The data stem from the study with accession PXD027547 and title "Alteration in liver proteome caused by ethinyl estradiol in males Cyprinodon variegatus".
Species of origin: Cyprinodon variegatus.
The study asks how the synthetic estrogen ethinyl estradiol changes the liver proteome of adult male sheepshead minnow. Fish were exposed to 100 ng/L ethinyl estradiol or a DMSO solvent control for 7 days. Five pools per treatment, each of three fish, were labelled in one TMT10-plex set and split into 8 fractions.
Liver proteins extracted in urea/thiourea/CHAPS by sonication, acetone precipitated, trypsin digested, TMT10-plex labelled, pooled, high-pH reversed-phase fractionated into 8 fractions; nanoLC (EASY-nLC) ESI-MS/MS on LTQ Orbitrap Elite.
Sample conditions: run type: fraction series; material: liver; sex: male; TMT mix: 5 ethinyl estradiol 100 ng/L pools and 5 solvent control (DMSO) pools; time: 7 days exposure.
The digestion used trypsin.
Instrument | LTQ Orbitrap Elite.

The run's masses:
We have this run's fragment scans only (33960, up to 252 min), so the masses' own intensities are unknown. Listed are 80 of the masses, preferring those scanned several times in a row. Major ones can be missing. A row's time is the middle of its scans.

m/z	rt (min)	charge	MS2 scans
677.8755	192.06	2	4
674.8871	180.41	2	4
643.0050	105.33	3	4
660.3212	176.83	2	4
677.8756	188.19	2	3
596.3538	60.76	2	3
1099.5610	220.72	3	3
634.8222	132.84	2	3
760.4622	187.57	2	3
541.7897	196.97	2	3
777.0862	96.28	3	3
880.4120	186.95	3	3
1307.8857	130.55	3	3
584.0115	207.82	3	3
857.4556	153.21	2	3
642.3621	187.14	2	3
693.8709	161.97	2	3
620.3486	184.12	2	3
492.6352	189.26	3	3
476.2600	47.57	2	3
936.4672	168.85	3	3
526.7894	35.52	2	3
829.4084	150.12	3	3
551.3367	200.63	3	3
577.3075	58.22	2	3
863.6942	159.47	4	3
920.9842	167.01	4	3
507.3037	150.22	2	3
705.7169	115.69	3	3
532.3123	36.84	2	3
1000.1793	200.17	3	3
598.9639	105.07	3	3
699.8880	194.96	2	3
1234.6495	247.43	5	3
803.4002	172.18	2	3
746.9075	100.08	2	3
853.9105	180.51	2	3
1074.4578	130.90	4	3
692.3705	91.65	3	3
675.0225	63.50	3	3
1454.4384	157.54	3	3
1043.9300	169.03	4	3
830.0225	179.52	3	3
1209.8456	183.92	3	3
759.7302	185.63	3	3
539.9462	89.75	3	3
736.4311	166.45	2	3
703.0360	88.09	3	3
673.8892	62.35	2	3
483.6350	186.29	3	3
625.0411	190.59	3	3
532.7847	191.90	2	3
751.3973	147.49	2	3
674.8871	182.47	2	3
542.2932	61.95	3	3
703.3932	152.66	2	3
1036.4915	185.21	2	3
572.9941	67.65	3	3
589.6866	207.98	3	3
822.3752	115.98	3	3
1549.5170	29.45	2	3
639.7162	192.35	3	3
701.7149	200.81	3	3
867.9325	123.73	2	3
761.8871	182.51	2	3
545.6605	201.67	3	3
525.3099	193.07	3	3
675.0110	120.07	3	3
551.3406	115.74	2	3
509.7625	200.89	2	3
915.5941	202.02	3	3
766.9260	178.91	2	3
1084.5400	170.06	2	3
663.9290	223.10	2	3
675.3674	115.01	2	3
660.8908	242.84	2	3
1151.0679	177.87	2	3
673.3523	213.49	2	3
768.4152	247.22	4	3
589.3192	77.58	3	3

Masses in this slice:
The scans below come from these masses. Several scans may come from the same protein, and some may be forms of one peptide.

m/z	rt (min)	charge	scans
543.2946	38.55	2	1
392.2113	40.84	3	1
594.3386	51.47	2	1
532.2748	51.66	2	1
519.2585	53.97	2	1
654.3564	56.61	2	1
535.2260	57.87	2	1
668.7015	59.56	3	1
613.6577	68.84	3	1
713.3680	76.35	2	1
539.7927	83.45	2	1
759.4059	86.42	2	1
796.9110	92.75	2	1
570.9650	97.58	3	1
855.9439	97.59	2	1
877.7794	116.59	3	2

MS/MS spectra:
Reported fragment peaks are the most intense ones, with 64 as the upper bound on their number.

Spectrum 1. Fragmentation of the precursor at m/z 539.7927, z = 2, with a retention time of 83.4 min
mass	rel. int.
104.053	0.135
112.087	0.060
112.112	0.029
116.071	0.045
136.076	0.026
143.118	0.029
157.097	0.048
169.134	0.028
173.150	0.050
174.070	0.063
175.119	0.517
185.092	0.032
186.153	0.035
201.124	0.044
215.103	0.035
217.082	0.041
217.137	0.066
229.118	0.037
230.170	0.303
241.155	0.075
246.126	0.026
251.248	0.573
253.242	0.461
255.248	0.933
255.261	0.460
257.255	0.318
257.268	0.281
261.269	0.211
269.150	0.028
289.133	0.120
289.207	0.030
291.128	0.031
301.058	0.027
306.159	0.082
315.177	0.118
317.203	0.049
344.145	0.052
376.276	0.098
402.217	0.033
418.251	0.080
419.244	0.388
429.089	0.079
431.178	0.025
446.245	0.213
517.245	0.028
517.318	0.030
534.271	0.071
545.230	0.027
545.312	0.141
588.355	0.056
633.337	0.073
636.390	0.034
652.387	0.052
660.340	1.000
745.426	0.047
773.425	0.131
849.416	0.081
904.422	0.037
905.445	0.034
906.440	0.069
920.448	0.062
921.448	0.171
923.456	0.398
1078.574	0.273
Assigned peaks: {"175.12": "y1", "306.16": "y2", "419.24": "y3", "534.27": "y4", "633.34": "y5", "317.20": "b1", "446.25": "b2", "545.31": "b3", "660.34": "b4", "773.43": "b5", "289.13": "y2-NH3", "402.22": "y3-NH3", "517.25": "y4-NH3", "289.21": "a1", "418.25": "a2", "517.32": "a3", "745.43": "a5", "1078.57": "parent", "344.15": "EVD internal", "104.05": "immonium M", "112.09": "immonium R-NH3", "230.17": "whole tag"}
ID: [+229.1629]-SEVDLMR (prob. 99%)

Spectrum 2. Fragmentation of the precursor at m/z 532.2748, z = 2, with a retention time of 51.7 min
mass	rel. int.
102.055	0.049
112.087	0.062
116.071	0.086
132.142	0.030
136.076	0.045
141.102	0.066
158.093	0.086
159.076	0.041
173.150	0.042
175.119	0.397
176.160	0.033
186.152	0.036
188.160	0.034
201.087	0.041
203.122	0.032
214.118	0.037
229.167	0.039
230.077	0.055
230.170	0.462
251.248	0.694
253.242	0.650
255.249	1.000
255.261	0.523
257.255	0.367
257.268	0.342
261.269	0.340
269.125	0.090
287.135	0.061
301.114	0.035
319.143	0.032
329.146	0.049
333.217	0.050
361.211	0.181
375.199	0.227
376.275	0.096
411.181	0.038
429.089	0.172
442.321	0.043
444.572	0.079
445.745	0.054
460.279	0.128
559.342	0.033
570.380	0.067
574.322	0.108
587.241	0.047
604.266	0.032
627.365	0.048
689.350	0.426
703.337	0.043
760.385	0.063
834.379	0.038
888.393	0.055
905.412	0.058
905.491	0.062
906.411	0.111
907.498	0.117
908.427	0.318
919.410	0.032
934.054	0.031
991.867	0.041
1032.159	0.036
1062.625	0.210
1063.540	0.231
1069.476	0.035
Assigned peaks: {"175.12": "y1", "375.20": "y3", "604.27": "y5", "703.34": "y6", "361.21": "b1", "460.28": "b2", "574.32": "b3", "689.35": "b4", "760.39": "b5", "158.09": "y1-NH3", "287.14": "y2-NH3", "587.24": "y5-NH3", "333.22": "a1", "1063.54": "parent", "301.11": "NDA internal", "329.15": "VND internal", "102.06": "immonium E", "112.09": "immonium R-NH3", "230.17": "whole tag"}
ID: [+229.1629]-MVNDAER (prob. 99%)

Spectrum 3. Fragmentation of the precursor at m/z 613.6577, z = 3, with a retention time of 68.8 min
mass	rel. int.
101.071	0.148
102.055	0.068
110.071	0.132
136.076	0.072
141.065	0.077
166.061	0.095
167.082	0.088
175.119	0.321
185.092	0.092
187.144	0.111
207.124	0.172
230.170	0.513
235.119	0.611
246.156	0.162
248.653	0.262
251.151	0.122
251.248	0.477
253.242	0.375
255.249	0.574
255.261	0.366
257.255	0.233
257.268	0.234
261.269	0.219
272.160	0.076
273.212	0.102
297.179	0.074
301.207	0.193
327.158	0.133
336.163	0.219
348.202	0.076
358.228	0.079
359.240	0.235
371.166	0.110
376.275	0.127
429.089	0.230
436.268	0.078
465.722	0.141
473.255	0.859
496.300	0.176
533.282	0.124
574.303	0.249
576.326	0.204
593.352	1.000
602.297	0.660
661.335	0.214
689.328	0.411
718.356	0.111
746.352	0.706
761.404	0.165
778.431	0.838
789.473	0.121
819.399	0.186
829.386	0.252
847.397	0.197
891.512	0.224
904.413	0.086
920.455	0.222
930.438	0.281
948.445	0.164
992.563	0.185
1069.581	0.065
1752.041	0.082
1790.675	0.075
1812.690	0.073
Assigned peaks: {"175.12": "y1", "246.16": "y2", "359.24": "y3", "496.30": "y4", "248.65": "y4^2+", "593.35": "y5", "297.18": "y5^2+", "778.43": "y7", "891.51": "y8", "992.56": "y9", "301.21": "b1", "358.23": "b2", "473.26": "b3", "602.30": "b4", "689.33": "b5", "746.35": "b6", "847.40": "b7", "948.45": "b8", "576.33": "y5-NH3", "761.40": "y7-NH3", "829.39": "b7-H2O", "930.44": "b8-H2O", "273.21": "a1", "574.30": "a4", "661.34": "a5", "718.36": "a6", "819.40": "a7", "920.46": "a8", "207.12": "PH-CO internal", "235.12": "PH internal", "251.15": "HL internal", "272.16": "TLG internal", "348.20": "PHL internal", "101.07": "immonium Q", "102.06": "immonium E", "110.07": "immonium H", "230.17": "whole tag"}
ID: [+229.1629]-AGDESGTTLGQPHLAR (prob. 99%)

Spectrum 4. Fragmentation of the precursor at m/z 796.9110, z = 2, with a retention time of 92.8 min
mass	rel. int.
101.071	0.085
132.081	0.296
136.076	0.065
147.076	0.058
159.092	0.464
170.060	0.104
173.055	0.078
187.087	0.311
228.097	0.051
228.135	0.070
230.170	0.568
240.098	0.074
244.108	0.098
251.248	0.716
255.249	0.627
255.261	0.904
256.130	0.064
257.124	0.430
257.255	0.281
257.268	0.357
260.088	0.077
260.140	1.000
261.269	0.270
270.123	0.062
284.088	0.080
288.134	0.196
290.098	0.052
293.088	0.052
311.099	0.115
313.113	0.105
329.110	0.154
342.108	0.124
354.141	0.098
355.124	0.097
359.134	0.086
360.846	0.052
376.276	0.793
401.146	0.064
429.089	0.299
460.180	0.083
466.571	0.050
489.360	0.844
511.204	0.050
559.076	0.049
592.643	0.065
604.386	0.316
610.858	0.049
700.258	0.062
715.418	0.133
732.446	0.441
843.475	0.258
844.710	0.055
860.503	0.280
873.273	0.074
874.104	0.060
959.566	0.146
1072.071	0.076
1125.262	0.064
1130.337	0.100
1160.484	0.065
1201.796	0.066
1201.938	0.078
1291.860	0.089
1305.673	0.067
Assigned peaks: {"376.28": "y1", "489.36": "y2", "604.39": "y3", "732.45": "y4", "860.50": "y5", "959.57": "y6", "1305.67": "y10", "288.13": "b2", "460.18": "b4", "715.42": "y4-NH3", "843.48": "y5-NH3", "270.12": "b2-H2O", "260.14": "a2", "260.09": "GDS internal", "290.10": "DSS internal", "359.13": "WGD internal", "101.07": "immonium Q", "159.09": "immonium W", "230.17": "whole tag"}
ID: TWGDSSVQQDIK[+229.1629] (prob. 98%)

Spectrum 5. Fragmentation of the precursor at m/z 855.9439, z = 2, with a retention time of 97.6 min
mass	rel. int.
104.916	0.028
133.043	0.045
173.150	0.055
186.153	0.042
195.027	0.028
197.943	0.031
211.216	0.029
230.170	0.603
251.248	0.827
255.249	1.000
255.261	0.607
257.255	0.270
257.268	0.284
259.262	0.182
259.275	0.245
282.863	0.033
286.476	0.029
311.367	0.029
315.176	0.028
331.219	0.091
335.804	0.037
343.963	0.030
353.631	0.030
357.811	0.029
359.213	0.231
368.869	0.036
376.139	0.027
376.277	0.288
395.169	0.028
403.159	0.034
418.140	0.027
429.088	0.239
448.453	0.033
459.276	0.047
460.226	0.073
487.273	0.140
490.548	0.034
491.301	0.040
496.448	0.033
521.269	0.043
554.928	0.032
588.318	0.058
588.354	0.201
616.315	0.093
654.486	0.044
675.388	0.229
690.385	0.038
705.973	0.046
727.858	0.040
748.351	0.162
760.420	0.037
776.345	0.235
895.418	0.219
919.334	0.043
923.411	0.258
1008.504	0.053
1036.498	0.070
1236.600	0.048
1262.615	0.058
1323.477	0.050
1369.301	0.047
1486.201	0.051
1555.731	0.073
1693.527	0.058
Assigned peaks: {"376.28": "y1", "491.30": "y2", "588.35": "y3", "675.39": "y4", "359.21": "b1", "487.27": "b2", "616.32": "b3", "776.35": "b4", "923.41": "b5", "1036.50": "b6", "331.22": "a1", "459.28": "a2", "588.32": "a3", "748.35": "a4", "895.42": "a5", "1008.50": "a6", "418.14": "QEC[+57.0215] internal", "133.04": "immonium C(cam)", "230.17": "whole tag"}
ID: [+229.1629]-EQEC[+57.0215]FISPDK[+229.1629] (prob. 99%)

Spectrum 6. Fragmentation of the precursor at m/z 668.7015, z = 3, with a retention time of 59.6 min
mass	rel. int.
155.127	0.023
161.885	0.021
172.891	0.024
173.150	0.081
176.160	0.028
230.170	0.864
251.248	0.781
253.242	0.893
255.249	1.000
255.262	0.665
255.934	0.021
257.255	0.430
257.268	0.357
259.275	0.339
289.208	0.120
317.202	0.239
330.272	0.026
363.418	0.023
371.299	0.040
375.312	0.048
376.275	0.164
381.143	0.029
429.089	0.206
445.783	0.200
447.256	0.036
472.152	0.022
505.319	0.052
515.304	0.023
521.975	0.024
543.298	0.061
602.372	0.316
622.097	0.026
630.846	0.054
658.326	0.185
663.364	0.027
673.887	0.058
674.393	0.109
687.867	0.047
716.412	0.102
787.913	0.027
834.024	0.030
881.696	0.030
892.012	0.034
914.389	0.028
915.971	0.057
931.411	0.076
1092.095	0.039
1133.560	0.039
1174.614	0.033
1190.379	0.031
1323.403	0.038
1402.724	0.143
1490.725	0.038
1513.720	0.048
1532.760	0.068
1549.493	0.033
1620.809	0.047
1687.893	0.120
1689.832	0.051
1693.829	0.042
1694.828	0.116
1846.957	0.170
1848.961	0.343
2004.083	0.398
Assigned peaks: {"376.28": "y1", "505.32": "y2", "602.37": "y3", "716.41": "y4", "673.89": "y8^2+", "1687.89": "y11", "317.20": "b1", "543.30": "b3", "658.33": "b4", "1402.72": "b9", "289.21": "a1", "515.30": "a3", "2004.08": "parent", "230.17": "whole tag"}
ID: [+229.1629]-SPEDGSEK[+229.1629]NPEK[+229.1629] (prob. 99%)

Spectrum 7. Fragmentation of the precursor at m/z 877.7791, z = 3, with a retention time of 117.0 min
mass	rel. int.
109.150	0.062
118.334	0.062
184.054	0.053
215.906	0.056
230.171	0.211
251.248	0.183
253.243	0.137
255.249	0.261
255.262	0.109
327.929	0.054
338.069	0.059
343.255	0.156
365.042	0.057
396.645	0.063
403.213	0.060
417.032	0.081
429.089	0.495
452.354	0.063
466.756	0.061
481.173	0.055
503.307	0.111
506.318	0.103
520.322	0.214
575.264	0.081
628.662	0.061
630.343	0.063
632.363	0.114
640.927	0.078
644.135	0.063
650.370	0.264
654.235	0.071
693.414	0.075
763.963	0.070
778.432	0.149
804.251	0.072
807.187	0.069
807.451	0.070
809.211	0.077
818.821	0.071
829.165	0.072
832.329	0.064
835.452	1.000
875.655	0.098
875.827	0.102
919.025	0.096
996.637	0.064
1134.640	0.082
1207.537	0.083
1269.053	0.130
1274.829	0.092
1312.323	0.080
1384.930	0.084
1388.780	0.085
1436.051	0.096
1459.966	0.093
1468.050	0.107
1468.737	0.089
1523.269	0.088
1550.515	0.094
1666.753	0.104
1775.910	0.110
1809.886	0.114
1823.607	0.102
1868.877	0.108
Assigned peaks: {"343.26": "b1", "506.32": "b2", "650.37": "b4", "778.43": "b6", "835.45": "b7", "632.36": "b4-H2O", "230.17": "whole tag"}
ID: [+229.1629]-LYGSAGGPPPEGAEEQEK[+229.1629]DEL (prob. 90%)

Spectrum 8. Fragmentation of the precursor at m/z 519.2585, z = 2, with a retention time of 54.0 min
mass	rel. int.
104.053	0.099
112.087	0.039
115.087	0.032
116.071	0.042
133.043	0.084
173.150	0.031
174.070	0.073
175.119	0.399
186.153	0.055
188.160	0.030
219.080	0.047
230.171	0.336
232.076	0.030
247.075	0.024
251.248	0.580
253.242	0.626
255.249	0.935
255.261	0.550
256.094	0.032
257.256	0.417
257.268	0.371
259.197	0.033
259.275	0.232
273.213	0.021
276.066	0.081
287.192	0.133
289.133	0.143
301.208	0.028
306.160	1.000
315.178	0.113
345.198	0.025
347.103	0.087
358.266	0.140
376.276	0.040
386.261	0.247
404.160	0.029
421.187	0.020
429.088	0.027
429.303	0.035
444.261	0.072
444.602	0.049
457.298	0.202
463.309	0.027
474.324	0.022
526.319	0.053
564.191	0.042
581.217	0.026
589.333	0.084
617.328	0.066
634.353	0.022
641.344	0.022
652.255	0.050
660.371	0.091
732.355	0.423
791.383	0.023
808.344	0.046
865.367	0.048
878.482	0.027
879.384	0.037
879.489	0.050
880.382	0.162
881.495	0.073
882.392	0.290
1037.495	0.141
Assigned peaks: {"175.12": "y1", "306.16": "y2", "421.19": "y3", "581.22": "y4", "652.26": "y5", "287.19": "b1", "386.26": "b2", "457.30": "b3", "617.33": "b4", "732.36": "b5", "289.13": "y2-NH3", "404.16": "y3-NH3", "564.19": "y4-NH3", "259.20": "a1", "358.27": "a2", "429.30": "a3", "589.33": "a4", "347.10": "AC[+57.0215]D internal", "104.05": "immonium M", "112.09": "immonium R-NH3", "133.04": "immonium C(cam)", "230.17": "whole tag"}
ID: [+229.1629]-GVAC[+57.0215]DMR (prob. 99%)

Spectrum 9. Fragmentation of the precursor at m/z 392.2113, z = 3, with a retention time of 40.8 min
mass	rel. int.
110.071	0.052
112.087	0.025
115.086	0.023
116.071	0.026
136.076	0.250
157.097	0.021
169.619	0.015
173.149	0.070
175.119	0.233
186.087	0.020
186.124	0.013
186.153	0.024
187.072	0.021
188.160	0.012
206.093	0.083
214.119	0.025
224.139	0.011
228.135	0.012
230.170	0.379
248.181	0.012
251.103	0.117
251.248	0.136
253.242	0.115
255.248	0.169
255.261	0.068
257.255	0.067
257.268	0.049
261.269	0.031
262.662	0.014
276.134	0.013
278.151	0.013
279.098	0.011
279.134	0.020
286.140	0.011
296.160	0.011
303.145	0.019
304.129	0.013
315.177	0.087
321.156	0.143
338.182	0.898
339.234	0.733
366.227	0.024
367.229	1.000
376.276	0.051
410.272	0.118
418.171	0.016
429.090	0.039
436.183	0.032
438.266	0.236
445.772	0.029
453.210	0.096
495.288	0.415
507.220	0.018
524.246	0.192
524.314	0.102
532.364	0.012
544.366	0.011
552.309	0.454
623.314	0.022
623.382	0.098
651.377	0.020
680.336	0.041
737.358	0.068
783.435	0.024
Assigned peaks: {"175.12": "y1", "338.18": "y2", "453.21": "y3", "524.25": "y4", "623.31": "y5", "680.34": "y6", "737.36": "y7", "367.23": "b1", "438.27": "b2", "495.29": "b3", "552.31": "b4", "651.38": "b5", "321.16": "y2-NH3", "436.18": "y3-NH3", "507.22": "y4-NH3", "339.23": "a1", "410.27": "a2", "524.31": "a4", "623.38": "a5", "157.10": "GV internal", "186.09": "AGG internal", "187.07": "AD internal", "214.12": "GGV internal", "228.14": "GVA internal", "251.10": "DY-CO internal", "279.10": "DY internal", "286.14": "VAD internal", "110.07": "immonium H", "112.09": "immonium R-NH3", "136.08": "immonium Y", "230.17": "whole tag"}
ID: [+229.1629]-HAGGVADYR (prob. 99%)

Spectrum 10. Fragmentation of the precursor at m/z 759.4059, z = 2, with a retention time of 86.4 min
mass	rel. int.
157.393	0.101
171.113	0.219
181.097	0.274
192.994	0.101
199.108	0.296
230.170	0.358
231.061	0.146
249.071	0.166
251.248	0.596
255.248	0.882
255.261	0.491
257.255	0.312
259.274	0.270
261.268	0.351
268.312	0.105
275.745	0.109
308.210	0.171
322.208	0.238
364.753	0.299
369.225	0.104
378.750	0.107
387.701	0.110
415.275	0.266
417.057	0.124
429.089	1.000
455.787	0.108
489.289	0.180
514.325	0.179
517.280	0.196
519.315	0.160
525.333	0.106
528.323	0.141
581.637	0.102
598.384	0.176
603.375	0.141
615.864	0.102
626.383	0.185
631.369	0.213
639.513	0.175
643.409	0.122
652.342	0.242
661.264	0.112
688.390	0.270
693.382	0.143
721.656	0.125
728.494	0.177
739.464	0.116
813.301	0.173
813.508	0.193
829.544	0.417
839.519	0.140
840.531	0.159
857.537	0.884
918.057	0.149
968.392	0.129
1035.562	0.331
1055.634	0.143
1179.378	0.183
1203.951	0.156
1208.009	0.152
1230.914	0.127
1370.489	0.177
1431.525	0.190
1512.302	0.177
Assigned peaks: {"249.07": "y2", "661.26": "y6", "643.41": "b4", "857.54": "b6", "1055.63": "b8", "528.32": "b8^2+", "231.06": "y2-H2O", "525.33": "b3-NH3", "626.38": "b4-NH3", "739.46": "b5-NH3", "839.52": "b6-H2O", "519.32": "b8-H2O^2+", "829.54": "a6", "230.17": "whole tag"}
ID: [+229.1629]-RGVTITPTVDDD (prob. 90%)

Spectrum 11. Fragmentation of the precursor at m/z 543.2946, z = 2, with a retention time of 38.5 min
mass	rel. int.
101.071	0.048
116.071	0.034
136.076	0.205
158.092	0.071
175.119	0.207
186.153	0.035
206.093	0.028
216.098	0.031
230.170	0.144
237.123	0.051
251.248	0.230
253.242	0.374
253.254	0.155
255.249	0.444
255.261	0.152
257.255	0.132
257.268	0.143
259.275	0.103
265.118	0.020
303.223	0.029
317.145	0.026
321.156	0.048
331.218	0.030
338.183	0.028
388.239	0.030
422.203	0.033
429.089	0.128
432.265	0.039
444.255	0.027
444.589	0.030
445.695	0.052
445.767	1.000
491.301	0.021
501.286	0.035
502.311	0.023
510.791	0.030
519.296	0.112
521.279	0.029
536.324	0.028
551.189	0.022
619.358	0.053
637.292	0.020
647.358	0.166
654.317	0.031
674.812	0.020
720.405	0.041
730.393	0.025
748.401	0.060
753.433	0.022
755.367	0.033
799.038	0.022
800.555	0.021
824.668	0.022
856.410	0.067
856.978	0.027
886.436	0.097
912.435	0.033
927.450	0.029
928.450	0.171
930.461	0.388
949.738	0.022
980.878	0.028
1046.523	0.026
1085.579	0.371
Assigned peaks: {"175.12": "y1", "338.18": "y2", "654.32": "y5", "755.37": "y6", "331.22": "b1", "432.27": "b2", "519.30": "b3", "647.36": "b4", "748.40": "b5", "158.09": "y1-NH3", "321.16": "y2-NH3", "422.20": "y3-NH3", "637.29": "y5-NH3", "501.29": "b3-H2O", "730.39": "b5-H2O", "303.22": "a1", "491.30": "a3", "619.36": "a4", "720.41": "a5", "1085.58": "parent", "101.07": "immonium Q", "136.08": "immonium Y", "230.17": "whole tag"}
ID: [+229.1629]-TTSQTYR (prob. 99%)

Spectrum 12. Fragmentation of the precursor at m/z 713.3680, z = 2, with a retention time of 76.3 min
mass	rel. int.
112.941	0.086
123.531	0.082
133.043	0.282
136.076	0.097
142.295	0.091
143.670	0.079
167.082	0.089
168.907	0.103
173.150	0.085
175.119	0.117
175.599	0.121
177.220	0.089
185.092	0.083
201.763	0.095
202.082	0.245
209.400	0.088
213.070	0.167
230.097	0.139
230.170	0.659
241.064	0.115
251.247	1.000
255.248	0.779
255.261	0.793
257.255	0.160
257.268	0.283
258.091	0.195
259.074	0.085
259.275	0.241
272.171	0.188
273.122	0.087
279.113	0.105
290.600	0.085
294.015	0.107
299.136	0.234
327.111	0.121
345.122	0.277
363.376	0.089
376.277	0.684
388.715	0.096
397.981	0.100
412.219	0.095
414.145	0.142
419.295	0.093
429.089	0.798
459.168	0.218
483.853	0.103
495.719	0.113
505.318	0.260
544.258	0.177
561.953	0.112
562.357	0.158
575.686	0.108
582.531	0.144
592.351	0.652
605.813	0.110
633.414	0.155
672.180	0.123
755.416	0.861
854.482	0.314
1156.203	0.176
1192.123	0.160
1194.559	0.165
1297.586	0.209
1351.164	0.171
Assigned peaks: {"376.28": "y1", "505.32": "y2", "592.35": "y3", "755.42": "y4", "854.48": "y5", "258.09": "b2", "345.12": "b3", "459.17": "b4", "327.11": "b3-H2O", "133.04": "a1", "230.10": "a2", "299.14": "PSN internal", "412.22": "PSNL internal", "136.08": "immonium Y", "230.17": "whole tag"}
ID: C[+57.0215]PSNLVYSEK[+229.1629] (prob. 99%)

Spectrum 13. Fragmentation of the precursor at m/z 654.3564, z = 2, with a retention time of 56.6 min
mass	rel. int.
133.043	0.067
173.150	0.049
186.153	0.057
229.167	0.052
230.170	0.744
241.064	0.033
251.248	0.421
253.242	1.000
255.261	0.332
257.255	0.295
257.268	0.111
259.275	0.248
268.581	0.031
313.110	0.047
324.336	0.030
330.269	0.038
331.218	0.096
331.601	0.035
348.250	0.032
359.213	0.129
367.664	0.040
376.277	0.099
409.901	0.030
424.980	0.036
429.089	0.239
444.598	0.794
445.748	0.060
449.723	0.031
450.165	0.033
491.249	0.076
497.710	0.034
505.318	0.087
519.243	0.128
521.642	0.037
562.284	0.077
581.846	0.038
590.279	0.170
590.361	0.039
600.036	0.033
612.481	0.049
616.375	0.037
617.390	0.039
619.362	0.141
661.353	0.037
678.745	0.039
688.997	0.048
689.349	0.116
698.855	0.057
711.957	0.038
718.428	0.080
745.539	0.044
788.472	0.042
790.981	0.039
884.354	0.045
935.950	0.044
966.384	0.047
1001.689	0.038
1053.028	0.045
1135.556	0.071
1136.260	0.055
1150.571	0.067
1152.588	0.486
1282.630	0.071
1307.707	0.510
Assigned peaks: {"376.28": "y1", "505.32": "y2", "619.36": "y3", "718.43": "y4", "359.21": "b1", "519.24": "b2", "590.28": "b3", "689.35": "b4", "331.22": "a1", "491.25": "a2", "562.28": "a3", "661.35": "a4", "1307.71": "parent", "133.04": "immonium C(cam)", "230.17": "whole tag"}
ID: [+229.1629]-EC[+57.0215]AVNEK[+229.1629] (prob. 80%); another sequence or form (prob. 20%)

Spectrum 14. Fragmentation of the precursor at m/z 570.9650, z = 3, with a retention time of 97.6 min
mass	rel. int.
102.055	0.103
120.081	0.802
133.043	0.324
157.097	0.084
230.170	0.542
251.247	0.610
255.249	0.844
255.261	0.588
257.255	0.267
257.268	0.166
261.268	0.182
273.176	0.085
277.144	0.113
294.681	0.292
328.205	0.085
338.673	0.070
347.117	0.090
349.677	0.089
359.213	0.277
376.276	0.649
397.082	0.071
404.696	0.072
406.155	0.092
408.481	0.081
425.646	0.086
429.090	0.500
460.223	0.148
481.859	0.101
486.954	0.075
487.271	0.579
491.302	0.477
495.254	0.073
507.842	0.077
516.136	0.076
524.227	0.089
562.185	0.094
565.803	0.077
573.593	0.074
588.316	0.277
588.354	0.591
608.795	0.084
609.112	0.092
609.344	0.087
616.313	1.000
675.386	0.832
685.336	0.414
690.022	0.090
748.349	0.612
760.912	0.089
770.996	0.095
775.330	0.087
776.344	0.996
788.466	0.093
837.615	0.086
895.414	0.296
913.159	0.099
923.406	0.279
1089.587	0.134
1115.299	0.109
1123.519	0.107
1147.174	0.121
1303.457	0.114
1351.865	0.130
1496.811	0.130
Same neutral mass as scan 5, at another charge and at about the same time. The peaks in common include scan 5's b2, b3, b4, b5, y1, y2, y3 and y4.
Assigned peaks: {"376.28": "y1", "491.30": "y2", "588.35": "y3", "294.68": "y3^2+", "675.39": "y4", "788.47": "y5", "359.21": "b1", "487.27": "b2", "616.31": "b3", "776.34": "b4", "923.41": "b5", "1123.52": "b7", "588.32": "a3", "748.35": "a4", "895.41": "a5", "102.06": "immonium E", "120.08": "immonium F", "133.04": "immonium C(cam)", "230.17": "whole tag"}
ID: [+229.1629]-EQEC[+57.0215]FISPDK[+229.1629] (prob. 99%)

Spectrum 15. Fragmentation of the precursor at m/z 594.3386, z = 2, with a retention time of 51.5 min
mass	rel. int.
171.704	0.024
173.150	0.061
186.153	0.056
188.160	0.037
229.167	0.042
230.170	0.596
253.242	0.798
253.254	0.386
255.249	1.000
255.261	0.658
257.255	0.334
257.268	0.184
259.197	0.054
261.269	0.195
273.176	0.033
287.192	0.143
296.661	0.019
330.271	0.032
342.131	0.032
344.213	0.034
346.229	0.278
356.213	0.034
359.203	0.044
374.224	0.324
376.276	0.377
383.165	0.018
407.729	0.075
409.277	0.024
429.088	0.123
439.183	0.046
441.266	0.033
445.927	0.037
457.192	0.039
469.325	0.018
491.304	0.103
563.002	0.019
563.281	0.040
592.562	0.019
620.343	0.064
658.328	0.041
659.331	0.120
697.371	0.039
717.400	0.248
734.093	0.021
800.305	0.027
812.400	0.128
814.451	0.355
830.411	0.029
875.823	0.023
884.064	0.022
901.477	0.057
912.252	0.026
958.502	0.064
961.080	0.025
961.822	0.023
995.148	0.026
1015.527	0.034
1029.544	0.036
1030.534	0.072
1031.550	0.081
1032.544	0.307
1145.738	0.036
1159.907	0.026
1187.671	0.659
Assigned peaks: {"376.28": "y1", "491.30": "y2", "620.34": "y3", "717.40": "y4", "359.20": "y4^2+", "814.45": "y5", "407.73": "y5^2+", "901.48": "y6", "287.19": "b1", "374.22": "b2", "697.37": "b5", "812.40": "b6", "356.21": "b2-H2O", "259.20": "a1", "346.23": "a2", "1187.67": "parent", "342.13": "PED internal", "439.18": "PPED internal", "230.17": "whole tag"}
ID: [+229.1629]-GSPPEDK[+229.1629] (prob. 99%)

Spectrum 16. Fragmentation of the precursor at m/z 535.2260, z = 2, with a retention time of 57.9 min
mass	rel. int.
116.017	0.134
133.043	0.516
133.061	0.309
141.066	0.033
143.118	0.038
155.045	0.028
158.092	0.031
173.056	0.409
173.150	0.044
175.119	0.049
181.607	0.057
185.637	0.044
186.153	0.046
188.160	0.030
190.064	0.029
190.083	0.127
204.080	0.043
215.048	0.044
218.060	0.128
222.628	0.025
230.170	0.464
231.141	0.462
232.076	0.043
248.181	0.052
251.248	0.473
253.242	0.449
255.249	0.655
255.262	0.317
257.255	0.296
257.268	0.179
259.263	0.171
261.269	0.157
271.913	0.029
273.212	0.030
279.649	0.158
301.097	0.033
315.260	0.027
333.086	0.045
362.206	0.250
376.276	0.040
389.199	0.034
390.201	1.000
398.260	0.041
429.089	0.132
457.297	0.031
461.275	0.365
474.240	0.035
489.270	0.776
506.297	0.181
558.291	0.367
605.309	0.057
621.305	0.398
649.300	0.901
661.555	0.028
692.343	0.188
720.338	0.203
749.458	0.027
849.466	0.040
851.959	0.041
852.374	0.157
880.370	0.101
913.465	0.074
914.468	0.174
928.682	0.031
Assigned peaks: {"133.06": "y1", "190.08": "y2", "390.20": "b1", "489.27": "b2", "649.30": "b3", "720.34": "b4", "880.37": "b5", "173.06": "y2-NH3", "333.09": "y3-NH3", "362.21": "a1", "461.28": "a2", "621.31": "a3", "692.34": "a4", "852.37": "a5", "190.06": "C[+57.0215]G-CO internal", "204.08": "C[+57.0215]A-CO internal", "218.06": "C[+57.0215]G internal", "232.08": "C[+57.0215]A internal", "133.04": "immonium C(cam)", "230.17": "whole tag"}
ID: [+229.1629]-C[+57.0215]VC[+57.0215]AC[+57.0215]GN (prob. 98%)

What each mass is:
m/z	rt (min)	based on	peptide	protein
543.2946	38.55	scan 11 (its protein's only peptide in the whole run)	[+229.1629]-TTSQTYR	Claudin 2 (A0A3Q2FED5) (rests on one peptide)
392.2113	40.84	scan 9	[+229.1629]-HAGGVADYR	GMPR
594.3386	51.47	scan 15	[+229.1629]-GSPPEDK[+229.1629]	Acidic mammalian chitinase (A0A3Q2GB41)
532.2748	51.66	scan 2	[+229.1629]-MVNDAER	Endoplasmic reticulum chaperone BIP (A0A3Q2EDD4)
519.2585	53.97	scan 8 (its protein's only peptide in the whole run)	[+229.1629]-GVAC[+57.0215]DMR	KYNU (rests on one peptide)
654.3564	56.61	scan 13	[+229.1629]-EC[+57.0215]AVNEK[+229.1629] (uncertain)	Follistatin-related protein 1 (A0A3Q2D0D8), if the peptide is right
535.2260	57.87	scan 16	[+229.1629]-C[+57.0215]VC[+57.0215]AC[+57.0215]GN	Follistatin-related protein 1 (A0A3Q2D0D8)
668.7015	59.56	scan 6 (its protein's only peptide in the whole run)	[+229.1629]-SPEDGSEK[+229.1629]NPEK[+229.1629]	Mitochondrial nucleoid factor 1 (A0A3Q2FM49) (rests on one peptide)
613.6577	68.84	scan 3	[+229.1629]-AGDESGTTLGQPHLAR	protein-synthesizing GTPase (A0A3Q2FYI5)
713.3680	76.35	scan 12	C[+57.0215]PSNLVYSEK[+229.1629]	Acidic mammalian chitinase (A0A3Q2GB41)
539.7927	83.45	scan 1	[+229.1629]-SEVDLMR	GMPR
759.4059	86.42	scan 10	[+229.1629]-RGVTITPTVDDD	protein-synthesizing GTPase (A0A3Q2FYI5)
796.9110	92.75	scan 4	TWGDSSVQQDIK[+229.1629]	Endoplasmic reticulum chaperone BIP (A0A3Q2EDD4)
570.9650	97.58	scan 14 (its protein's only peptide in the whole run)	[+229.1629]-EQEC[+57.0215]FISPDK[+229.1629]	Cationic amino acid transporter 2 (A0A3Q2GNF4) (rests on one peptide)
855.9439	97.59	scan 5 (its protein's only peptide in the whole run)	[+229.1629]-EQEC[+57.0215]FISPDK[+229.1629]	Cationic amino acid transporter 2 (A0A3Q2GNF4) (rests on one peptide)
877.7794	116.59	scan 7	[+229.1629]-LYGSAGGPPPEGAEEQEK[+229.1629]DEL	Endoplasmic reticulum chaperone BIP (A0A3Q2EDD4)

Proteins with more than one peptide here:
- Scans 1 and 9: 2 peptides of GMP reductase (GMPR, A0A3Q2DZ84). These scans cover residues 28-34 and 278-286 of its 347 residues.
- Scans 2, 4 and 7: 3 peptides of Endoplasmic reticulum chaperone BIP (A0A3Q2EDD4). These scans cover residues 100-111, 539-545 and 632-652 of its 652 residues.
- Scans 3 and 10: 2 peptides of protein-synthesizing GTPase (A0A3Q2FYI5). These scans cover residues 17-32 and 476-487 of its 487 residues.
- Scans 12 and 15: 2 peptides of Acidic mammalian chitinase (A0A3Q2GB41). These scans cover residues 147-153 and 459-468 of its 475 residues.